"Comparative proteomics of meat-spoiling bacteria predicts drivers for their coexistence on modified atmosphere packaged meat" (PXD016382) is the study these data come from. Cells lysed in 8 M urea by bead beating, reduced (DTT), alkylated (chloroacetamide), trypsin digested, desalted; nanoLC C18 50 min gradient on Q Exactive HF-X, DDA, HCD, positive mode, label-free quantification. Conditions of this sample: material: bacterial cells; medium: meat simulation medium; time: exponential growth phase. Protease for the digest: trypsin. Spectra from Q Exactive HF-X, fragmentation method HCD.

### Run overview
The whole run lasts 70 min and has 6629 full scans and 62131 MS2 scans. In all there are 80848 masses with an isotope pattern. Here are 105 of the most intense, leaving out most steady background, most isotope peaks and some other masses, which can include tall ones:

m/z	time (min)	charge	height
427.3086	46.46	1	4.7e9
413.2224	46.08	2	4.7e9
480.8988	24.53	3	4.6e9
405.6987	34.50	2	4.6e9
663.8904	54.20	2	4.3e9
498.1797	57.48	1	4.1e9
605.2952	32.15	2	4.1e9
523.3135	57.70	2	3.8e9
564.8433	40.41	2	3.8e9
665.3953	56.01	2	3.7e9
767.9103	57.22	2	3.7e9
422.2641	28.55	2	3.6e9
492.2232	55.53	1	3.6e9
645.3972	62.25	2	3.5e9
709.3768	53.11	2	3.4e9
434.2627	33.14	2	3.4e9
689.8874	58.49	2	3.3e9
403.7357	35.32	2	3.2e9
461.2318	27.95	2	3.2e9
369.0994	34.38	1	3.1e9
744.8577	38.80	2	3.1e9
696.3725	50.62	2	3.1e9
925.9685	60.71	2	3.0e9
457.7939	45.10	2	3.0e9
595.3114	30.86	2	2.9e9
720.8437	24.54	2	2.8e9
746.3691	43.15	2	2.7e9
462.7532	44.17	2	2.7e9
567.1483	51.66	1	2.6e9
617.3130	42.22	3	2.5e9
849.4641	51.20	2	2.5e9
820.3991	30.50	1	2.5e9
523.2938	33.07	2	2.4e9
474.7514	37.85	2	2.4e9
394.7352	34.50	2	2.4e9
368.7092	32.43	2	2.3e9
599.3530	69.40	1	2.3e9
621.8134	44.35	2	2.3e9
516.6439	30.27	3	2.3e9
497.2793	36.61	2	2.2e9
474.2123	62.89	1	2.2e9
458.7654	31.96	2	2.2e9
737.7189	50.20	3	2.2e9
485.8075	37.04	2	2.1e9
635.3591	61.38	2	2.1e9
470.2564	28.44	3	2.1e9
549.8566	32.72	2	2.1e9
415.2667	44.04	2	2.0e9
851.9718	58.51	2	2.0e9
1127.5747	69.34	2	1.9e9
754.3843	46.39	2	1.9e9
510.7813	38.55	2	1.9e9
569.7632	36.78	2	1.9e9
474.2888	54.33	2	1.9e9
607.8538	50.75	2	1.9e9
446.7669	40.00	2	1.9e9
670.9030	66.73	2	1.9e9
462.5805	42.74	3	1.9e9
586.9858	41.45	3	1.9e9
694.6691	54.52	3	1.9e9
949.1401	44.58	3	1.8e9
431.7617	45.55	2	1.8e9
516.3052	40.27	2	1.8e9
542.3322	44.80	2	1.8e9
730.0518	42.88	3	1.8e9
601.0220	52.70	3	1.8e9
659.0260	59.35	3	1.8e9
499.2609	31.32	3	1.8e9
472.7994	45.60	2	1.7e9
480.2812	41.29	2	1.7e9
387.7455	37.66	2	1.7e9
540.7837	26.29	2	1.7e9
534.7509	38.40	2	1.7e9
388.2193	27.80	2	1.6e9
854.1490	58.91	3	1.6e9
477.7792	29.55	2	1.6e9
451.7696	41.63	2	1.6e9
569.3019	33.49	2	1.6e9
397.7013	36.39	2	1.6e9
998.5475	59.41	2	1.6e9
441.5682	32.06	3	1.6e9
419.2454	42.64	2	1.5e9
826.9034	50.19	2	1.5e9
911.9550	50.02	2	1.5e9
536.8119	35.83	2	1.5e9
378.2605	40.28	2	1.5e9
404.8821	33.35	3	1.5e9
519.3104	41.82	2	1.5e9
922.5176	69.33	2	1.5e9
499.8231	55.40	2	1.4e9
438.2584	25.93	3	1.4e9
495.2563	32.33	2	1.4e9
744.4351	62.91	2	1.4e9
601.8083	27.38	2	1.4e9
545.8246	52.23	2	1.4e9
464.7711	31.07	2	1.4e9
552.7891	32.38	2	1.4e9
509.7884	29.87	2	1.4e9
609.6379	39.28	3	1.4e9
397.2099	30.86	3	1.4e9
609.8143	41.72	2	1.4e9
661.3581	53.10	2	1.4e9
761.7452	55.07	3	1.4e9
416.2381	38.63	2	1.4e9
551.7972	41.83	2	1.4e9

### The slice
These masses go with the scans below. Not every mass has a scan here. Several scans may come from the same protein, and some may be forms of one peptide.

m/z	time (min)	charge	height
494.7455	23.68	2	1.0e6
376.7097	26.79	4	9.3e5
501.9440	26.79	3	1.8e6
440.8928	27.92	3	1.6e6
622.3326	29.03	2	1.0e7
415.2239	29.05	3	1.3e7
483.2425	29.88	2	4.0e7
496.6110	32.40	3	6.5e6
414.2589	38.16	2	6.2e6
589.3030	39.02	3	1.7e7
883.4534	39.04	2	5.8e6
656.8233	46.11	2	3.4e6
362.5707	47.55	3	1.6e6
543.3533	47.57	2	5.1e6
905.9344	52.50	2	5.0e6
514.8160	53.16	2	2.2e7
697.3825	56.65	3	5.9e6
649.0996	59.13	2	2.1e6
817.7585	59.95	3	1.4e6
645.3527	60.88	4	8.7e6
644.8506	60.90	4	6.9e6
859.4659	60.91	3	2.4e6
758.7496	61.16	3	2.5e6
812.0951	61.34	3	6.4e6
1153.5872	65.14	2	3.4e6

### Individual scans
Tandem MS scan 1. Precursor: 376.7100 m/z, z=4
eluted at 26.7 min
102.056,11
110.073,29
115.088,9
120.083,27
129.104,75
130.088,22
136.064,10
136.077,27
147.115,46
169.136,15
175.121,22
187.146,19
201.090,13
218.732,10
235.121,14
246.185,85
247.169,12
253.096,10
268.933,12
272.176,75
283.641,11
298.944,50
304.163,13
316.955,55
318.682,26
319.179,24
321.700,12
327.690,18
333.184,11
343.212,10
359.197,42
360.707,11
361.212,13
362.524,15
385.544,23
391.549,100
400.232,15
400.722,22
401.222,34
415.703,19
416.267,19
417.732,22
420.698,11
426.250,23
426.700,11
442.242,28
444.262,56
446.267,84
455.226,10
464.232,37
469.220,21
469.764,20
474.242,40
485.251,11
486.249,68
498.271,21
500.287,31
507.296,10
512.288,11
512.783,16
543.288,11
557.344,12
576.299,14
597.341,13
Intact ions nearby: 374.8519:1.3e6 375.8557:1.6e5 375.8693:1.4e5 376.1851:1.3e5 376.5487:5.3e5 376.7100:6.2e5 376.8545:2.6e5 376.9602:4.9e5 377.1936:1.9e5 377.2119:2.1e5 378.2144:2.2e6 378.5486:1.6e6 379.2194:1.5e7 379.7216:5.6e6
Sequence: RVSTLM[Oxidation]GDKVEPR
Certainty: confident
Lower-ranked matches: none
Source protein: DNA topoisomerase 4 subunit B (parE, A0AAW9K0Z8)
Interpreted peaks: immonium E at 102.056, y1 at 175.121, y2 at 272.176, b3 at 343.212, p-CH4SO++++ at 360.707, y7++ at 400.722, y3 at 401.222, a4 at 416.267, b4-H2O at 426.250, y8-CH4SO++ at 442.242, b4 at 444.262, y8++ at 474.242, y4 at 500.287, b5 at 557.344

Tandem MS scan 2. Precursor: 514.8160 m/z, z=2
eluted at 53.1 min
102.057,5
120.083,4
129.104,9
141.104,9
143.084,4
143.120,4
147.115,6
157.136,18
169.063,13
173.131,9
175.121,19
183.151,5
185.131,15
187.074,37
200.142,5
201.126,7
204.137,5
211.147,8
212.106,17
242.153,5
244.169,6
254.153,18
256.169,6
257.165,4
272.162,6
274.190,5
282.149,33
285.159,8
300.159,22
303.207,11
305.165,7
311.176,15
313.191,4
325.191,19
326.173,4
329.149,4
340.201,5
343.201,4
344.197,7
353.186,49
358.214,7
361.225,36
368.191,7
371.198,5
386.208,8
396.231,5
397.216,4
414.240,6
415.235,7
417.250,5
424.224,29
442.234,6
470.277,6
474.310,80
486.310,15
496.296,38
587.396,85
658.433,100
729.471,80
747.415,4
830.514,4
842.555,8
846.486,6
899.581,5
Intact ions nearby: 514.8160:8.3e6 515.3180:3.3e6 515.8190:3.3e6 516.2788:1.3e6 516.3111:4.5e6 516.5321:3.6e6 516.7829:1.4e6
Sequence: EGLAAIISVR
Certainty: confident
Lower-ranked matches: none
Source protein: DNA topoisomerase 4 subunit B (parE, A0AAW9K0Z8)
Interpreted peaks: a1 at 102.057, AA internal at 143.084, LA-CO internal at 157.136, b2-H2O at 169.063, IS-CO internal at 173.131, y1 at 175.121, LA internal at 185.131, b2 at 187.074, IS internal at 201.126, GLA internal at 242.153, LAA internal at 256.169, y2-NH3 at 257.165, a3 at 272.162, y2 at 274.190, b3-H2O at 282.149, b3 at 300.159, GLAA internal at 313.191, a4 at 343.201, y3-NH3 at 344.197, b4-H2O at 353.186, y3 at 361.225, b4 at 371.198, a5 at 414.240, b5-H2O at 424.224, b5 at 442.234, y4 at 474.310, y5 at 587.396, y6 at 658.433, y7 at 729.471, y8 at 842.555, y9 at 899.581

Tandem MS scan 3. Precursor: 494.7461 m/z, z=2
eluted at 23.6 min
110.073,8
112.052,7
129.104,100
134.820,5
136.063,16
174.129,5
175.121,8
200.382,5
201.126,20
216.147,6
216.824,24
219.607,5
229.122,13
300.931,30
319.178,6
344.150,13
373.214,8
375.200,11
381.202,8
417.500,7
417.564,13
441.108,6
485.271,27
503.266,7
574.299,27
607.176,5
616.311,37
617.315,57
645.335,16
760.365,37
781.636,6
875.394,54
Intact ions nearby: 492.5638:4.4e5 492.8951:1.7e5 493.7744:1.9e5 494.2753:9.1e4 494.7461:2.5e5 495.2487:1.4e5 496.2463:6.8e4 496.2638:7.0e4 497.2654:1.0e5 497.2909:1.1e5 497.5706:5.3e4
Sequence: IDDAAQAER
Certainty: confident
Lower-ranked matches: none
Source protein: DNA topoisomerase 4 subunit B (parE, A0AAW9K0Z8)
Interpreted peaks: y1 at 175.121, a2 at 201.126, b2 at 229.122, b3 at 344.150, y3 at 375.200, y4 at 503.266, y5 at 574.299, y6 at 645.335, y7 at 760.365, y8 at 875.394

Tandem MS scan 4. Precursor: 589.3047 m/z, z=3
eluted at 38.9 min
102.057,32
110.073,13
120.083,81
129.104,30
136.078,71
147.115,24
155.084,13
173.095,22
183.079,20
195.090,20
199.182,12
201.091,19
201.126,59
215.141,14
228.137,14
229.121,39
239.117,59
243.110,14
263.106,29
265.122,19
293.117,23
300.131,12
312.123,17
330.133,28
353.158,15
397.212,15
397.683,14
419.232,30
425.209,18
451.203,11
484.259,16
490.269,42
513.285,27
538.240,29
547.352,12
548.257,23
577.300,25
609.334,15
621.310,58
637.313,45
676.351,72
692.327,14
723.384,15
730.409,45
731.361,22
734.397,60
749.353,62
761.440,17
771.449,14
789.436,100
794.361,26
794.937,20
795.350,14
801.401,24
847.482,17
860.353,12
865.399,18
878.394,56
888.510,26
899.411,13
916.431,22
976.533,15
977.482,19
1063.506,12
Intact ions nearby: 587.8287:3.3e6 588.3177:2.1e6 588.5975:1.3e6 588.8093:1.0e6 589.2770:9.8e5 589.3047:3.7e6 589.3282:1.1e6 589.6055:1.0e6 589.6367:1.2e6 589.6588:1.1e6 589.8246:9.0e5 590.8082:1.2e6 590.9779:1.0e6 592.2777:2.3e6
Sequence: RNEIYLVEGDSAGGSAK
Certainty: confident
Lower-ranked matches: none
Source protein: DNA topoisomerase 4 subunit B (parE, A0AAW9K0Z8)
Interpreted peaks: immonium E at 102.057, y1-H2O at 129.104, immonium Y at 136.078, y1 at 147.115, y4-NH3++ at 173.095, y2-NH3 at 201.126, y5 at 419.232, y6 at 490.269, b4 at 513.285, y7 at 577.300, b5 at 676.351, y8 at 692.327, b14++ at 731.361, y9 at 749.353, a6 at 761.440, b6 at 789.436, y10 at 878.394, b7 at 888.510
Probable co-eluting peptide: EAEIIMSAGQK [z=2] - b2 at 201.091, b3 at 330.133, y6 at 621.310, y7 at 734.397, y8 at 847.482, y9 at 976.533

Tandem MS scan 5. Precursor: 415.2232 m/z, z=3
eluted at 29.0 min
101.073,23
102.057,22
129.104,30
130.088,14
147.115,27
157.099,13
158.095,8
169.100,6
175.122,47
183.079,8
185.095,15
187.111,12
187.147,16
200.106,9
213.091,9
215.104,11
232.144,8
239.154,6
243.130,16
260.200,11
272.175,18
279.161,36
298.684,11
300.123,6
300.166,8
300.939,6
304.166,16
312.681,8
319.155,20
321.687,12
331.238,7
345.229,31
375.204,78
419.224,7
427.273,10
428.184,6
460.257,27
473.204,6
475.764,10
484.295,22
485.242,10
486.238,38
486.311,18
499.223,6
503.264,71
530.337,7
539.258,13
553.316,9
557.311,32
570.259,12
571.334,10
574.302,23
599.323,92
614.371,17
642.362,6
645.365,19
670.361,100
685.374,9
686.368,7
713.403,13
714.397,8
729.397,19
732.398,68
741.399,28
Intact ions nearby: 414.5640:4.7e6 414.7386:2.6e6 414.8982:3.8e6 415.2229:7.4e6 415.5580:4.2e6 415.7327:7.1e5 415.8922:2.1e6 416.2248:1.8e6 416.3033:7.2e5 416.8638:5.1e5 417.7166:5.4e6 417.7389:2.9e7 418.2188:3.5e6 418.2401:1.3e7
Relative to scan 3, the neutral mass is about 255.17 Da heavier. Shared peaks include that scan's y1, y3, y4 and y5. Shifted by that mass: scan 3's b2 to 484.295 (b4 here), b3 to 599.323 (b5 here).
Sequence: VRIDDAAQAER
Certainty: confident
Lower-ranked matches: none
Source protein: DNA topoisomerase 4 subunit B (parE, A0AAW9K0Z8)
Interpreted peaks: immonium Q at 101.073, immonium E at 102.057, y1-NH3 at 158.095, y1 at 175.122, AQ internal at 200.106, b2-NH3 at 239.154, y4-H2O++ at 243.130, b5++ at 300.166, y2 at 304.166, y3 at 375.204, b4 at 484.295, y4-NH3 at 486.238, y4 at 503.264, y5 at 574.302, b5 at 599.323, a6 at 642.362, b6 at 670.361, a7 at 713.403, b7 at 741.399

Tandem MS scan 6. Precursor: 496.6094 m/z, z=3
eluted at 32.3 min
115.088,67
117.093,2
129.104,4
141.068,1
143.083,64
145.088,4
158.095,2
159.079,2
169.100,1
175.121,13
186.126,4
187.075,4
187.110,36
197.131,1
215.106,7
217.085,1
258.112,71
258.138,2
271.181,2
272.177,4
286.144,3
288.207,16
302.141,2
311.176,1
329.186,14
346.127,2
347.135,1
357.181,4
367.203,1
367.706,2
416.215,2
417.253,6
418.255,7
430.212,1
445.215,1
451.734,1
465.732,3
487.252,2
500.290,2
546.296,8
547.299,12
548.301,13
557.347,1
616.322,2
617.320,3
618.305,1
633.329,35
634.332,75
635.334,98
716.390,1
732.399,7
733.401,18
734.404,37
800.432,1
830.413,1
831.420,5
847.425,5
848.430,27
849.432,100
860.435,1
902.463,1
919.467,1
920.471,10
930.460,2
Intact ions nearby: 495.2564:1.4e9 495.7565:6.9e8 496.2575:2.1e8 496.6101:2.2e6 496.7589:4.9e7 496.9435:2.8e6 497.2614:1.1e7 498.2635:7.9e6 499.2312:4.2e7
Sequence: none found

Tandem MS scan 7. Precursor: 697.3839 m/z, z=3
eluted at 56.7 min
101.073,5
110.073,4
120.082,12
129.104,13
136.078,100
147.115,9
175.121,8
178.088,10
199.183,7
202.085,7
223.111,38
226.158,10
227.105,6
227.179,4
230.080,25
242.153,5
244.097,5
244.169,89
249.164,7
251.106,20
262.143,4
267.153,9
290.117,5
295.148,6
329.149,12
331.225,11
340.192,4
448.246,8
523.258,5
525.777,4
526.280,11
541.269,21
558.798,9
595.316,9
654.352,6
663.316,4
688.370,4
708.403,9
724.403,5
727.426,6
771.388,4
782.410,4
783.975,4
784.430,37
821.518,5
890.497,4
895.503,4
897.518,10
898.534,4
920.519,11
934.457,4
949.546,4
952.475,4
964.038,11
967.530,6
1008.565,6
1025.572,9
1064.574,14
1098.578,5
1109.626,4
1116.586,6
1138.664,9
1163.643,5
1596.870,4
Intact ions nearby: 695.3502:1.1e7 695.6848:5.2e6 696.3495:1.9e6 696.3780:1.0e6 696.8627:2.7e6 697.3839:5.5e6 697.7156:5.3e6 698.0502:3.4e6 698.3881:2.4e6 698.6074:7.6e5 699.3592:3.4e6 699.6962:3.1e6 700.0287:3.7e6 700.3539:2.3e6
Sequence: YSGTDLTTLLQLPAEKDPK
Certainty: confident
Lower-ranked matches: none
Source protein: Osmoprotectant ABC transporter substrate-binding protein (RAK27_09280, A0AAW9JUA5)
Interpreted peaks: immonium Q at 101.073, y1-H2O at 129.104, immonium Y at 136.078, y1 at 147.115, LL-CO internal at 199.183, a2 at 223.111, y2-H2O at 226.158, LL internal at 227.179, LQ internal at 242.153, y2 at 244.169, b2 at 251.106, b3-H2O at 290.117, PAEKD internal at 541.269, y13++ at 727.426, y14++ at 783.975, y7 at 784.430, y8 at 897.518, y17++ at 920.519, b9-H2O at 934.457, b9 at 952.475, y18++ at 964.038, y9 at 1025.572, y10 at 1138.664

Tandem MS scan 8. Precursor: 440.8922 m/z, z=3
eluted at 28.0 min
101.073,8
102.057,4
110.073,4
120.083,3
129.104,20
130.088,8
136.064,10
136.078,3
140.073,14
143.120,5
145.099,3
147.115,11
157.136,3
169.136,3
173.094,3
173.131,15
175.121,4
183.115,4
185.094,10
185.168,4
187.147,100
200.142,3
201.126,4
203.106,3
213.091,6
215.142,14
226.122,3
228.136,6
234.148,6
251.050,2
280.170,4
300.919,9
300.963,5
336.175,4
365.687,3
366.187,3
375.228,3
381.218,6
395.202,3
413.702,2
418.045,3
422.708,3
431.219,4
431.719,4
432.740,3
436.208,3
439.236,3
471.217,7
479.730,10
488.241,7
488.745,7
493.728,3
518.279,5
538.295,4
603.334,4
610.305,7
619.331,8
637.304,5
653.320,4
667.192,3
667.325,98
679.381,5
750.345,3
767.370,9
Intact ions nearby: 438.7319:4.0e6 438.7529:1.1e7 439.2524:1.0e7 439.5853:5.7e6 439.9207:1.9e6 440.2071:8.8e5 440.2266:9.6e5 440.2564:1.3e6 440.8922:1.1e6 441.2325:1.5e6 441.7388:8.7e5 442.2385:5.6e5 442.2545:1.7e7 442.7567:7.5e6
Sequence: ETLNNQTHFSK isolated at M+2
Certainty: confident
Lower-ranked matches: none
Source protein: Hemolysin III family protein (RAK27_17800, A0AAW9KEE7)
Interpreted peaks: immonium Q at 101.073, a1 at 102.057, immonium H at 110.073, immonium F at 120.083, y1-H2O at 129.104, y1-NH3 at 130.088, y1 at 147.115, a2 at 203.106, b2-H2O at 213.091, y2 at 234.148, y6-NH3++ at 365.687, y6-NH3++ M+1 at 366.187, y3 at 381.218, y7-NH3++ at 422.708, y7++ at 431.219, y7++ M+1 at 431.719, y8-NH3++ at 479.730, y8++ at 488.241, y8++ M+1 at 488.745, y4 at 518.279, y5 at 619.331

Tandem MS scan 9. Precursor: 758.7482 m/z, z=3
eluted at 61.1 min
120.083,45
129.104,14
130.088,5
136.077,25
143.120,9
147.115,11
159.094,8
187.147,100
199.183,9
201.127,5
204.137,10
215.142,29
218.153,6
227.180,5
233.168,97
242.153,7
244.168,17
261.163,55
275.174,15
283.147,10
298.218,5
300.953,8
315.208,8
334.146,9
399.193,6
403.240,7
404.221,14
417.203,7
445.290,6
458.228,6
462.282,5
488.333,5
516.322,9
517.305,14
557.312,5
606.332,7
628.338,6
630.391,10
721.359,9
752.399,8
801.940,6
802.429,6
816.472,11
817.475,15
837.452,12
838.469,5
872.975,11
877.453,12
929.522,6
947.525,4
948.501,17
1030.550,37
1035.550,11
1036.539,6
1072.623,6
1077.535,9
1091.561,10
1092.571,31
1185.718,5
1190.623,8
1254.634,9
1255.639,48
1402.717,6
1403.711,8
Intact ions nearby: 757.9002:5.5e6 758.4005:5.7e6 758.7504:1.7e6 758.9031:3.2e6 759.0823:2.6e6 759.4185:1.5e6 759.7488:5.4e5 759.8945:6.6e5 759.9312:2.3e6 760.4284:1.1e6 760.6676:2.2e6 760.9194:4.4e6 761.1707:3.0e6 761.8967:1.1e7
Sequence: TISDLAAVANKLEAGVDTTWAK
Certainty: confident
Lower-ranked matches: none
Source protein: Osmoprotectant ABC transporter substrate-binding protein (RAK27_09280, A0AAW9JUA5)
Interpreted peaks: y1-H2O at 129.104, y1-NH3 at 130.088, y1 at 147.115, immonium W at 159.094, a2 at 187.147, y2-NH3 at 201.127, b2 at 215.142, y2 at 218.153, AAV internal at 242.153, b4-H2O at 399.193, b4 at 417.203, y5 at 606.332, y6 at 721.359, y14++ at 752.399, y15++ at 801.940, y7-H2O at 802.429, y16++ at 837.452, y17++ at 872.975, y8 at 877.453, y18++ at 929.522, y9 at 948.501, y20++ at 1030.550, y10 at 1077.535, y11 at 1190.623

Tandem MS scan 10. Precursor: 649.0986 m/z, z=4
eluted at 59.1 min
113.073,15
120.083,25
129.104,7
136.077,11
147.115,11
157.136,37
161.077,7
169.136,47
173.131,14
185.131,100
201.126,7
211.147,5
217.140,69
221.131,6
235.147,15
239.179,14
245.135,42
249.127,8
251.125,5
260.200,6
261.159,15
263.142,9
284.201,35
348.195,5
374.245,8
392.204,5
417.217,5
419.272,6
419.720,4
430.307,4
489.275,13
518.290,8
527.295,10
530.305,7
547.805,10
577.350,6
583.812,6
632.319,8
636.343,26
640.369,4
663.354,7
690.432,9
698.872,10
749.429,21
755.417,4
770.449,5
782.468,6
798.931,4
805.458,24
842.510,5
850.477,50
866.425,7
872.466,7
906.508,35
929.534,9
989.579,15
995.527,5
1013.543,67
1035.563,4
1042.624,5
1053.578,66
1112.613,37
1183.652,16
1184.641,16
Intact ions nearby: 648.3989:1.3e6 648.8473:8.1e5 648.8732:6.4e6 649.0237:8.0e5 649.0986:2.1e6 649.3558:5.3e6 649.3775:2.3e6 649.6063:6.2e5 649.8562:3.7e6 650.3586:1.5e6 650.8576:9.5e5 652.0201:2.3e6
Sequence: no confident match

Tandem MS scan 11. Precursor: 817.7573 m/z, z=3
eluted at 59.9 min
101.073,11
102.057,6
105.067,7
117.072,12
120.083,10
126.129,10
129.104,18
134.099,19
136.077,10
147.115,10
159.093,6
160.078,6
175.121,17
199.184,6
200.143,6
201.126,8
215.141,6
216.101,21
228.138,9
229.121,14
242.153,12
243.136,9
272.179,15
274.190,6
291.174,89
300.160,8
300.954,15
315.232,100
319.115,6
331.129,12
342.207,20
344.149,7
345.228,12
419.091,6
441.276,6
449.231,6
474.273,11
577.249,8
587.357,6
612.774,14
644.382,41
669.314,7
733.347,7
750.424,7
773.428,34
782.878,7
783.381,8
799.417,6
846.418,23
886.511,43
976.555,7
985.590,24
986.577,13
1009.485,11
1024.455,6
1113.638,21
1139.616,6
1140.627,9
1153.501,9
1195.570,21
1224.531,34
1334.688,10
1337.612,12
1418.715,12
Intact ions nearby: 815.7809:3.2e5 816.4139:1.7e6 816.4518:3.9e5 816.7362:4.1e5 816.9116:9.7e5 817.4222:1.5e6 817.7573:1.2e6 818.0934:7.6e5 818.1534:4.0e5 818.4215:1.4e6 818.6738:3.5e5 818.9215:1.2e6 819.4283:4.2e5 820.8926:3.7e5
Sequence: KINM[Oxidation]EYNDEAIQVLEGLEAVR isolated at M+1
Certainty: confident
Lower-ranked matches: none
Source protein: DNA topoisomerase 4 subunit B (parE, A0AAW9K0Z8)
Interpreted peaks: immonium Q at 101.073, immonium E at 102.057, immonium Y at 136.077, y1 at 175.121, b4-H2O++ at 243.136, y2 at 274.190, LEG internal at 300.160, VLE internal at 342.207, y3 at 345.228, y4 at 474.273, b9++ at 577.249, y5 at 587.357, b10++ at 612.774, y6 at 644.382, b11++ at 669.314, b12++ at 733.347, y7 at 773.428, b13++ at 782.878, b13++ M+1 at 783.381, y8 at 886.511, y9 at 985.590, b8 at 1024.455, y10 at 1113.638, b9 at 1153.501, b10 at 1224.531, b11 at 1337.612

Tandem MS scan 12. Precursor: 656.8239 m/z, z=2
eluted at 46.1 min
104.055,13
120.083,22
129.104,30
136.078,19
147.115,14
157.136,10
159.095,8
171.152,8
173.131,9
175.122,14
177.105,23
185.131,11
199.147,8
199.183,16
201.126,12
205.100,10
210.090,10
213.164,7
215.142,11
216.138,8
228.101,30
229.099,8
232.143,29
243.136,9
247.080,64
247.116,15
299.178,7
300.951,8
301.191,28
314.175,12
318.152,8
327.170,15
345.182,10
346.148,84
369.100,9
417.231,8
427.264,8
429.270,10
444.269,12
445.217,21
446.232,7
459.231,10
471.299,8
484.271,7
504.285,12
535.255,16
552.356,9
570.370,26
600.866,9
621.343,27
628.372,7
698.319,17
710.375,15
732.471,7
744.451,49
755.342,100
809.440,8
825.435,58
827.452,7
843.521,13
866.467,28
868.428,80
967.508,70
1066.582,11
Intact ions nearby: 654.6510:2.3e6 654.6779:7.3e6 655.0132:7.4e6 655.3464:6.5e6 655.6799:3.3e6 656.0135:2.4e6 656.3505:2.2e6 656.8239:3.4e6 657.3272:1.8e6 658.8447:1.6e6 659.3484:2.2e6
Sequence: MDVVLGYSTDGR
Certainty: confident
Lower-ranked matches: none
Source protein: Osmoprotectant ABC transporter substrate-binding protein (RAK27_09280, A0AAW9JUA5)
Interpreted peaks: immonium M at 104.055, immonium Y at 136.078, y1 at 175.122, y2 at 232.143, b2 at 247.080, DVV internal at 314.175, a3 at 318.152, b3 at 346.148, DVVL internal at 427.264, b4 at 445.217, y5 at 535.255, y6 at 698.319, y7 at 755.342, y8 at 868.428

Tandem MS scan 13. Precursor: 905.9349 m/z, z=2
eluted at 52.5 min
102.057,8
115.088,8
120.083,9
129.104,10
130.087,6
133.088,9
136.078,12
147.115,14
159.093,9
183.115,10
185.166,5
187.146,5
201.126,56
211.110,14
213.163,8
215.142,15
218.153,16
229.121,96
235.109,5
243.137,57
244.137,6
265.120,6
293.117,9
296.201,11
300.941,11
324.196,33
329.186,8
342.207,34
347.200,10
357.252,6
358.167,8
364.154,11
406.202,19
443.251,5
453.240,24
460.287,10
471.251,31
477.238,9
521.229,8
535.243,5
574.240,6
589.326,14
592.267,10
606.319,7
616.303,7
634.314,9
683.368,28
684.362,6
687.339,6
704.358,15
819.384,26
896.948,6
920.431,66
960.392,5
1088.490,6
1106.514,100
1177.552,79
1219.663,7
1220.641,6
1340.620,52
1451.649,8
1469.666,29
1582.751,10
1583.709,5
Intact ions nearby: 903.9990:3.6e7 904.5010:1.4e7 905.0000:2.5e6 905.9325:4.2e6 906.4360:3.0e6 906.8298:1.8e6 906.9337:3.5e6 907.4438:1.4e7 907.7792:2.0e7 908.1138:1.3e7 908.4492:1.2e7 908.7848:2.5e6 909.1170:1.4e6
Sequence: EVIEYAWTDDELEAK
Certainty: confident
Lower-ranked matches: none
Source protein: DNA topoisomerase 4 subunit B (parE, A0AAW9K0Z8)
Interpreted peaks: a1 at 102.057, y1-H2O at 129.104, y1-NH3 at 130.087, immonium Y at 136.078, y1 at 147.115, immonium W at 159.093, VI-CO internal at 185.166, a2 at 201.126, b2-H2O at 211.110, VI internal at 213.163, IE-CO internal at 215.142, y2 at 218.153, b2 at 229.121, YA internal at 235.109, IE internal at 243.137, EY-CO internal at 265.120, EY internal at 293.117, b3-H2O at 324.196, y3-H2O at 329.186, b3 at 342.207, y3 at 347.200, DEL internal at 358.167, EYA internal at 364.154, IEY internal at 406.202, y4-NH3 at 443.251, b4-H2O at 453.240, y4 at 460.287, b4 at 471.251, IEYA internal at 477.238, y5 at 589.326, a5 at 606.319, b5-H2O at 616.303, b5 at 634.314, b6-H2O at 687.339, y6 at 704.358, y7 at 819.384, y8 at 920.431, y9 at 1106.514, y10 at 1177.552, y11 at 1340.620, y12-H2O at 1451.649, y12 at 1469.666, y13 at 1582.751

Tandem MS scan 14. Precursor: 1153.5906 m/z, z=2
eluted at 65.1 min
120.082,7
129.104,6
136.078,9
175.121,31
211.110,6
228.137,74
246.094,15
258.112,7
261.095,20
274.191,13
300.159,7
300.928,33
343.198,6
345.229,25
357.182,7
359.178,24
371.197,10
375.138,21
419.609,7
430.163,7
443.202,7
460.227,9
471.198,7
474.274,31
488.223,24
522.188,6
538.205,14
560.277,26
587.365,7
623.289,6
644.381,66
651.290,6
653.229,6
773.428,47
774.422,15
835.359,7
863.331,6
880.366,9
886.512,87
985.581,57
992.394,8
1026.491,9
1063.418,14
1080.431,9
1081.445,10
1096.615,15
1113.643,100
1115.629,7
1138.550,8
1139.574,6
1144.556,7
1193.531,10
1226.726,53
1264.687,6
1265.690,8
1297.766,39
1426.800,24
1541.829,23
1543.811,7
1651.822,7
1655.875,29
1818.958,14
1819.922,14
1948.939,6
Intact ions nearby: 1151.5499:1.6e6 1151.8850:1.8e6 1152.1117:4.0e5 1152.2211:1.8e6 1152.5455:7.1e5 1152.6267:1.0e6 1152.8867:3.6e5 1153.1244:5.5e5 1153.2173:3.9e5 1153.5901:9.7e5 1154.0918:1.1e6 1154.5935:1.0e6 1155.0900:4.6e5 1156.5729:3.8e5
Sequence: INMEYNDEAIQVLEGLEAVR
Certainty: confident
Lower-ranked matches: none
Source protein: DNA topoisomerase 4 subunit B (parE, A0AAW9K0Z8)
Interpreted peaks: immonium Y at 136.078, y1 at 175.121, b2-NH3 at 211.110, b2 at 228.137, NM internal at 246.094, ME internal at 261.095, y2 at 274.191, LEG internal at 300.159, y3 at 345.229, b3 at 359.178, GLEA internal at 371.197, NME internal at 375.138, NDEA internal at 430.163, a4 at 460.227, b4-NH3 at 471.198, y4 at 474.274, b4 at 488.223, EYND internal at 522.188, NMEY internal at 538.205, y5 at 587.365, a5 at 623.289, y6 at 644.381, b5 at 651.290, y7 at 773.428, b7-NH3 at 863.331, b7 at 880.366, y8 at 886.512, y9 at 985.581, b9-NH3 at 1063.418, b9 at 1080.431, y10-NH3 at 1096.615, y10 at 1113.643, b10 at 1193.531, y11 at 1226.726, y12 at 1297.766, y13 at 1426.800, y14 at 1541.829, y15 at 1655.875, y16 at 1818.958

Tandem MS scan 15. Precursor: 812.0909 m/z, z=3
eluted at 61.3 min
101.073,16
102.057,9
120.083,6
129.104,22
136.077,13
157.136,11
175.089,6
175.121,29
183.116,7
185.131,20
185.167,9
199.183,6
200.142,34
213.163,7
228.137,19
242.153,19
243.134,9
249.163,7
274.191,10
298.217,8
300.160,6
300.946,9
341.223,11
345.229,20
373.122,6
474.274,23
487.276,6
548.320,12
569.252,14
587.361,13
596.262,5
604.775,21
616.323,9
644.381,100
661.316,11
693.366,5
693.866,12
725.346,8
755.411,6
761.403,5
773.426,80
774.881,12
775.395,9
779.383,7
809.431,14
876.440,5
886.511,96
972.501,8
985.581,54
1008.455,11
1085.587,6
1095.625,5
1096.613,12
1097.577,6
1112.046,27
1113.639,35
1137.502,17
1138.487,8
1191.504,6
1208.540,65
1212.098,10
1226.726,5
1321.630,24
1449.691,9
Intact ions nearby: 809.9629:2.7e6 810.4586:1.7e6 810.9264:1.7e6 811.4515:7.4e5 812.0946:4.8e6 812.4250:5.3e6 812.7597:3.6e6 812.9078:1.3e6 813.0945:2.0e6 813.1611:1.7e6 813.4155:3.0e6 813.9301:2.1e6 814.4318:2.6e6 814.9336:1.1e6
Relative to scan 14, the neutral mass is about 128.08 Da heavier. Recurring here: that scan's y4, y5, y6, y7, y8, y9, y10 and y11. Moved by the same mass: that scan's b5 to 779.383 (b6 here), b7 to 1008.455 (b8 here), b9 to 1208.540 (b10 here), b10 to 1321.630 (b11 here).
Sequence: KINMEYNDEAIQVLEGLEAVR
Certainty: confident
Lower-ranked matches: none
Source protein: DNA topoisomerase 4 subunit B (parE, A0AAW9K0Z8)
Interpreted peaks: immonium Q at 101.073, immonium E at 102.057, immonium Y at 136.077, AI-CO internal at 157.136, y1 at 175.121, AI internal at 185.131, VL-CO internal at 185.167, IN-CO internal at 200.142, VL internal at 213.163, IN internal at 228.137, IQ internal at 242.153, y2 at 274.191, LEG internal at 300.160, IQV internal at 341.223, y3 at 345.229, y4 at 474.274, b4 at 487.276, y10-H2O++ at 548.320, b9++ at 569.252, y5 at 587.361, b10-NH3++ at 596.262, b10++ at 604.775, b5 at 616.323, y6 at 644.381, b11++ at 661.316, b12++ at 725.346, y7-H2O at 755.411, y7 at 773.426, b13++ at 774.881, b6 at 779.383, y8 at 886.511, y9 at 985.581, b8 at 1008.455, y10-H2O at 1095.625, y10-NH3 at 1096.613, y10 at 1113.639, b9 at 1137.502, b10-NH3 at 1191.504, b10 at 1208.540, y11 at 1226.726, b11 at 1321.630, b12 at 1449.691

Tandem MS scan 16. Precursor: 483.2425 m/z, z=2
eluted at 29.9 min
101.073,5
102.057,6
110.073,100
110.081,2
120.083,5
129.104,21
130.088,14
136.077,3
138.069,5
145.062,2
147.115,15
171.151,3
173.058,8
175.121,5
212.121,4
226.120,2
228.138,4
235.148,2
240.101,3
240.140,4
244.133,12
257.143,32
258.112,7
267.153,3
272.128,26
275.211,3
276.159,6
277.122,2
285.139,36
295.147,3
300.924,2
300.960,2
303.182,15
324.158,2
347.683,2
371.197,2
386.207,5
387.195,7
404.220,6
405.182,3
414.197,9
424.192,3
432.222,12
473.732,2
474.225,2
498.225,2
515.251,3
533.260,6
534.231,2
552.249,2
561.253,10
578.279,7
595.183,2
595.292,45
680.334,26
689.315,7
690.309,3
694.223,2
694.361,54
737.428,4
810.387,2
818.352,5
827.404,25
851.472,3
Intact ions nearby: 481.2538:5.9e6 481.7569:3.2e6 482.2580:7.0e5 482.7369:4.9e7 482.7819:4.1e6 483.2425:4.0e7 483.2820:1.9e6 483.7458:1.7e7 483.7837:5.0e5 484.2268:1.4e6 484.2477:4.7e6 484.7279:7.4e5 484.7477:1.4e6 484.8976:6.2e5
Sequence: DGVVYEQR
Certainty: fairly confident
Lower-ranked matches: none
Source protein: DNA topoisomerase 4 subunit B (parE, A0AAW9K0Z8)
Interpreted peaks: immonium Q at 101.073, immonium E at 102.057, immonium Y at 136.077, a2 at 145.062, b2 at 173.058, y1 at 175.121, a3 at 244.133, b3 at 272.128, y2 at 303.182, y5++ at 347.683, b4 at 371.197, y3 at 432.222, y4 at 595.292, y5 at 694.361
Probable co-eluting peptide: HFFEQEK [z=2] - y1 at 147.115, y2 at 276.159, b2 at 285.139, y3 at 404.220, y4 at 533.260, b4 at 561.253, y5 at 680.334, b5 at 689.315, y6 at 827.404

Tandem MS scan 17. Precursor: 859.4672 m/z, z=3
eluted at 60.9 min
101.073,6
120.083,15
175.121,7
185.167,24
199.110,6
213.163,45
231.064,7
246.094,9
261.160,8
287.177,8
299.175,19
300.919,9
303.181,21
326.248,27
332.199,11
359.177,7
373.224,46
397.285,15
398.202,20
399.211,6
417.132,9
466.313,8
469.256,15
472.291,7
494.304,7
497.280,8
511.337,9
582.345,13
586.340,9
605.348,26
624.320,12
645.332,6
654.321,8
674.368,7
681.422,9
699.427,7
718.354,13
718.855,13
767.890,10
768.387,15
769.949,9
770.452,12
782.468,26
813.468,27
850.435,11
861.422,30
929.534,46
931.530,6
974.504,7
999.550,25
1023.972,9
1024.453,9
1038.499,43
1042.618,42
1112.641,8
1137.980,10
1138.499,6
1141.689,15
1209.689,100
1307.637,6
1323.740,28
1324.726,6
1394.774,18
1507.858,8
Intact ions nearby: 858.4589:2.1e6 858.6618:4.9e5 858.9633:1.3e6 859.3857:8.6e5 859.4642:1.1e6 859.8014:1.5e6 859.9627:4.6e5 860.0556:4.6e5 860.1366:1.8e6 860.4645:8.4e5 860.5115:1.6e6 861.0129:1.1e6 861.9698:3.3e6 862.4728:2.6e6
Sequence: GMPVGMHASGIPTAQVIFTVLHAGGK
Certainty: fairly confident
Lower-ranked matches: none
Source protein: DNA topoisomerase 4 subunit B (parE, A0AAW9K0Z8)
Interpreted peaks: immonium Q at 101.073, immonium F at 120.083, y3 at 261.160, AQV internal at 299.175, y4 at 332.199, y5 at 469.256, PTAQV internal at 497.280, y6 at 582.345, b14++ at 654.321, b15++ at 718.354, b15++ M+1 at 718.855, b16++ at 767.890, b16++ M+1 at 768.387, y15++ at 769.949, y15++ M+1 at 770.452, y8 at 782.468, y9 at 929.534, b11 at 1038.499, y10 at 1042.618, y11 at 1141.689, b14 at 1307.637

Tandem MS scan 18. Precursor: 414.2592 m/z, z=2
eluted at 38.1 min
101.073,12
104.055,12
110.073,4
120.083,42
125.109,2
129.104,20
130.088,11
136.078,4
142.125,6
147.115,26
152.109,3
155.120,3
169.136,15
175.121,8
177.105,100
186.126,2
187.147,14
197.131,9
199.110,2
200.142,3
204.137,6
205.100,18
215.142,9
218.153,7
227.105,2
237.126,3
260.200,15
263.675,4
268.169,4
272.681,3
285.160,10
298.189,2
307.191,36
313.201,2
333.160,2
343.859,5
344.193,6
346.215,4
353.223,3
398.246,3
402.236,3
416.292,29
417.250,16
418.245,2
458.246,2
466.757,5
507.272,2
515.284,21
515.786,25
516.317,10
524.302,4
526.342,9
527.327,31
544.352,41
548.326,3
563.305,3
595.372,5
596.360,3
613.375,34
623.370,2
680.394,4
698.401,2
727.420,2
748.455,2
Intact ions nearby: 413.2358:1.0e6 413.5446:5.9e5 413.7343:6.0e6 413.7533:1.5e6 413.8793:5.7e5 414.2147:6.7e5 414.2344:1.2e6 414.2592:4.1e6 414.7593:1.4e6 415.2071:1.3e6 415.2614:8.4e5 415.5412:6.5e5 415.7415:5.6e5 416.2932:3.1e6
Sequence: LTPVLER
Certainty: tentative
Lower-ranked matches: none
Source protein: Osmoprotectant ABC transporter substrate-binding protein (RAK27_09280, A0AAW9JUA5), if the peptide is right
Interpreted peaks: y1 at 175.121, a2 at 187.147, b2-H2O at 197.131, b2 at 215.142, y5-H2O++ at 298.189, y5++ at 307.191, y3 at 417.250, y4 at 516.317, y5 at 613.375

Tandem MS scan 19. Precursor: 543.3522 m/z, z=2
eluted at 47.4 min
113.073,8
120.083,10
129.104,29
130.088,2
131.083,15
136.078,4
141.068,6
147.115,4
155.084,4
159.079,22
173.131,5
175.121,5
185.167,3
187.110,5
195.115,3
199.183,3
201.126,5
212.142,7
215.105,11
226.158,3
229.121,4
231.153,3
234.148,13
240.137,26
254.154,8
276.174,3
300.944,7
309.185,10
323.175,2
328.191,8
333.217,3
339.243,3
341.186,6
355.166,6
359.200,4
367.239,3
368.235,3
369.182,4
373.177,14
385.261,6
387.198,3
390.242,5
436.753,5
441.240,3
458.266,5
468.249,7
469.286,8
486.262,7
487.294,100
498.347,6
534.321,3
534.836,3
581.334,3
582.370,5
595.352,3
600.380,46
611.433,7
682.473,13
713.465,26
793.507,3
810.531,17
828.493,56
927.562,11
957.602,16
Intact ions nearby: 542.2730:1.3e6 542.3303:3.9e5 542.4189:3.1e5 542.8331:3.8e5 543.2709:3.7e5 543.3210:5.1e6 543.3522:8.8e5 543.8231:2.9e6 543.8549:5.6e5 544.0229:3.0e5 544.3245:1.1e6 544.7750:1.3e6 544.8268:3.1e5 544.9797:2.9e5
Sequence: KFQAILPLR
Certainty: fairly confident
Lower-ranked matches: none
Source protein: DNA topoisomerase 4 subunit B (parE, A0AAW9K0Z8)
Interpreted peaks: immonium F at 120.083, y1 at 175.121, b2 at 276.174, y3-NH3 at 368.235, y3 at 385.261, y4 at 498.347, p-NH3++ at 534.836, y5 at 611.433, y6 at 682.473, y7-NH3 at 793.507, y7 at 810.531, y8 at 957.602
Probable co-eluting peptide: GTVDILPGVSK [z=2] - y1 at 147.115, b2 at 159.079, y2 at 234.148, y3 at 333.217, b4 at 373.177, y4 at 390.242, b5 at 486.262, y5 at 487.294, y6 at 600.380, y7 at 713.465, y8 at 828.493, y9 at 927.562

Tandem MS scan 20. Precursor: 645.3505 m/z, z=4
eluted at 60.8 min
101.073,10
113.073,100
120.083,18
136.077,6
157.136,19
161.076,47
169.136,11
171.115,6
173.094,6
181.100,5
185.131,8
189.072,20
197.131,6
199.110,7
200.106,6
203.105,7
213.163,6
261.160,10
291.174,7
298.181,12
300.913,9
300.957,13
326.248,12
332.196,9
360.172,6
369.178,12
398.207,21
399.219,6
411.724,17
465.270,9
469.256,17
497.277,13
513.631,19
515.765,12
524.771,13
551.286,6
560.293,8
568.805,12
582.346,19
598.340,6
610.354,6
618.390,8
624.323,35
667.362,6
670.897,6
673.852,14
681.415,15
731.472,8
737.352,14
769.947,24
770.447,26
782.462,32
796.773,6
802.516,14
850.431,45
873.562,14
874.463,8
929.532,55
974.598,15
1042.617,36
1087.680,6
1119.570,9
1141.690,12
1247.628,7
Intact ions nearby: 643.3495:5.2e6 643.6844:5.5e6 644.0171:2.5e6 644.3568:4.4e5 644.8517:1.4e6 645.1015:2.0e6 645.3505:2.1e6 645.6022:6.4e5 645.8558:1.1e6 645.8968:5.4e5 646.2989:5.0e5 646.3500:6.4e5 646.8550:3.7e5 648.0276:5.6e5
Sequence: GMPVGMHASGIPTAQVIFTVLHAGGK isolated at M+2
Certainty: fairly confident
Lower-ranked matches: none
Source protein: DNA topoisomerase 4 subunit B (parE, A0AAW9K0Z8)
Interpreted peaks: immonium Q at 101.073, immonium F at 120.083, a2 at 161.076, b2 at 189.072, y3 at 261.160, y4 at 332.196, PTAQ internal at 398.207, y9++ at 465.270, y5 at 469.256, PTAQV internal at 497.277, y15+++ at 513.631, y6 at 582.346, y13++ at 670.897, y7 at 681.415, y15++ at 769.947, y15++ M+1 at 770.447, y8 at 782.462, y24+++ at 796.773, y9 at 929.532, y10 at 1042.617, y11 at 1141.690

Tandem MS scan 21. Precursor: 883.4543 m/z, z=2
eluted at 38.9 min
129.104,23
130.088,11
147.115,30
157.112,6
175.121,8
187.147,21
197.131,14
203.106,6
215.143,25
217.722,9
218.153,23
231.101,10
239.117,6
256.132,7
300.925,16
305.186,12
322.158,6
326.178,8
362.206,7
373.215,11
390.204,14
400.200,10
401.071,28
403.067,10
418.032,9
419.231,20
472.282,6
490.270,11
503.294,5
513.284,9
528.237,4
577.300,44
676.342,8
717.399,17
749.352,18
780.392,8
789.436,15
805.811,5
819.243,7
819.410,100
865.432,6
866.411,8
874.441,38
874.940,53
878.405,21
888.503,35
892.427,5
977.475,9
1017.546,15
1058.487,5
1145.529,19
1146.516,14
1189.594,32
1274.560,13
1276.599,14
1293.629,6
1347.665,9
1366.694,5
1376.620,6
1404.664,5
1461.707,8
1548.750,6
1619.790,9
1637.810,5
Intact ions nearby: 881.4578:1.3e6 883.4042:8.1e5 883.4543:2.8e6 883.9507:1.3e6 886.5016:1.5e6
The same neutral mass as scan 4, in a different charge state and at about the same time. Recurring here: scan 4's b6, b7, y1, y5, y6, y7, y9 and y10.
Sequence: RNEIYLVEGDSAGGSAK
Certainty: confident
Lower-ranked matches: none
Source protein: DNA topoisomerase 4 subunit B (parE, A0AAW9K0Z8)
Interpreted peaks: y1-H2O at 129.104, y1-NH3 at 130.088, y1 at 147.115, y2 at 218.153, y3 at 305.186, y4 at 362.206, b3 at 400.200, y5 at 419.231, y6 at 490.270, b4 at 513.284, y7 at 577.300, b5 at 676.342, y9 at 749.352, b6 at 789.436, p-H2O++ at 874.441, p-NH3++ at 874.940, y10 at 878.405, b7 at 888.503, y11 at 977.475, b8 at 1017.546, b10 at 1189.594, b12 at 1347.665, y14 at 1366.694, b13 at 1404.664, b14 at 1461.707, b15 at 1548.750, b16 at 1619.790

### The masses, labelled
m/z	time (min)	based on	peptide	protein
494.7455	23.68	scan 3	IDDAAQAER	parE
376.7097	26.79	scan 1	RVSTLM[Oxidation]GDKVEPR	parE
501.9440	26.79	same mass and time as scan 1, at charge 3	RVSTLM[Oxidation]GDKVEPR	parE
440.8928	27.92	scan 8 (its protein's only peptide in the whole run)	ETLNNQTHFSK isolated at M+2	Hemolysin III family protein (A0AAW9KEE7) (rests on one peptide)
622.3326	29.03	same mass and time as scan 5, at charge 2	VRIDDAAQAER	parE
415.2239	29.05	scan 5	VRIDDAAQAER	parE
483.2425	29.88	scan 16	DGVVYEQR	parE
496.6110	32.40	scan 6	unknown	-
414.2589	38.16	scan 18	LTPVLER (only a guess)	Osmoprotectant ABC transporter substrate-binding protein (A0AAW9JUA5), if the peptide is right
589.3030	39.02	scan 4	RNEIYLVEGDSAGGSAK	parE
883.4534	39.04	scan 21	RNEIYLVEGDSAGGSAK	parE
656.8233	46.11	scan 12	MDVVLGYSTDGR	Osmoprotectant ABC transporter substrate-binding protein (A0AAW9JUA5)
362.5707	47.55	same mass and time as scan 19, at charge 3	KFQAILPLR	parE
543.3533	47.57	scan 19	KFQAILPLR	parE
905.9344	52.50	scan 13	EVIEYAWTDDELEAK	parE
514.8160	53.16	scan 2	EGLAAIISVR	parE
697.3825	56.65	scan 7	YSGTDLTTLLQLPAEKDPK	Osmoprotectant ABC transporter substrate-binding protein (A0AAW9JUA5)
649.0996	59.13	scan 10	unknown	-
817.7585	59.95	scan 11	KINM[Oxidation]EYNDEAIQVLEGLEAVR isolated at M+1	parE
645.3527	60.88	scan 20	GMPVGMHASGIPTAQVIFTVLHAGGK isolated at M+2	parE
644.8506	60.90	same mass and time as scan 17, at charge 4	GMPVGMHASGIPTAQVIFTVLHAGGK	parE
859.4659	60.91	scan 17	GMPVGMHASGIPTAQVIFTVLHAGGK	parE
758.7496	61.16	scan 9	TISDLAAVANKLEAGVDTTWAK	Osmoprotectant ABC transporter substrate-binding protein (A0AAW9JUA5)
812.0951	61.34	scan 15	KINMEYNDEAIQVLEGLEAVR	parE
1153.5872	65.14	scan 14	INMEYNDEAIQVLEGLEAVR	parE

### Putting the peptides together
- Scans 1, 2, 3, 4, 5, 11, 13, 14, 15, 16, 17, 19, 20 and 21: 11 peptides of DNA topoisomerase 4 subunit B (parE, A0AAW9K0Z8). These scans cover residues 4-24, 80-105, 139-146, 319-328, 423-439, 445-453, 550-564 and 603-626 of its 671 residues.
- Scans 7, 9 and 12: 3 peptides of Osmoprotectant ABC transporter substrate-binding protein (RAK27_09280, A0AAW9JUA5). These scans cover residues 95-113, 157-178 and 215-226 of its 308 residues. Scan 18 may belong here too.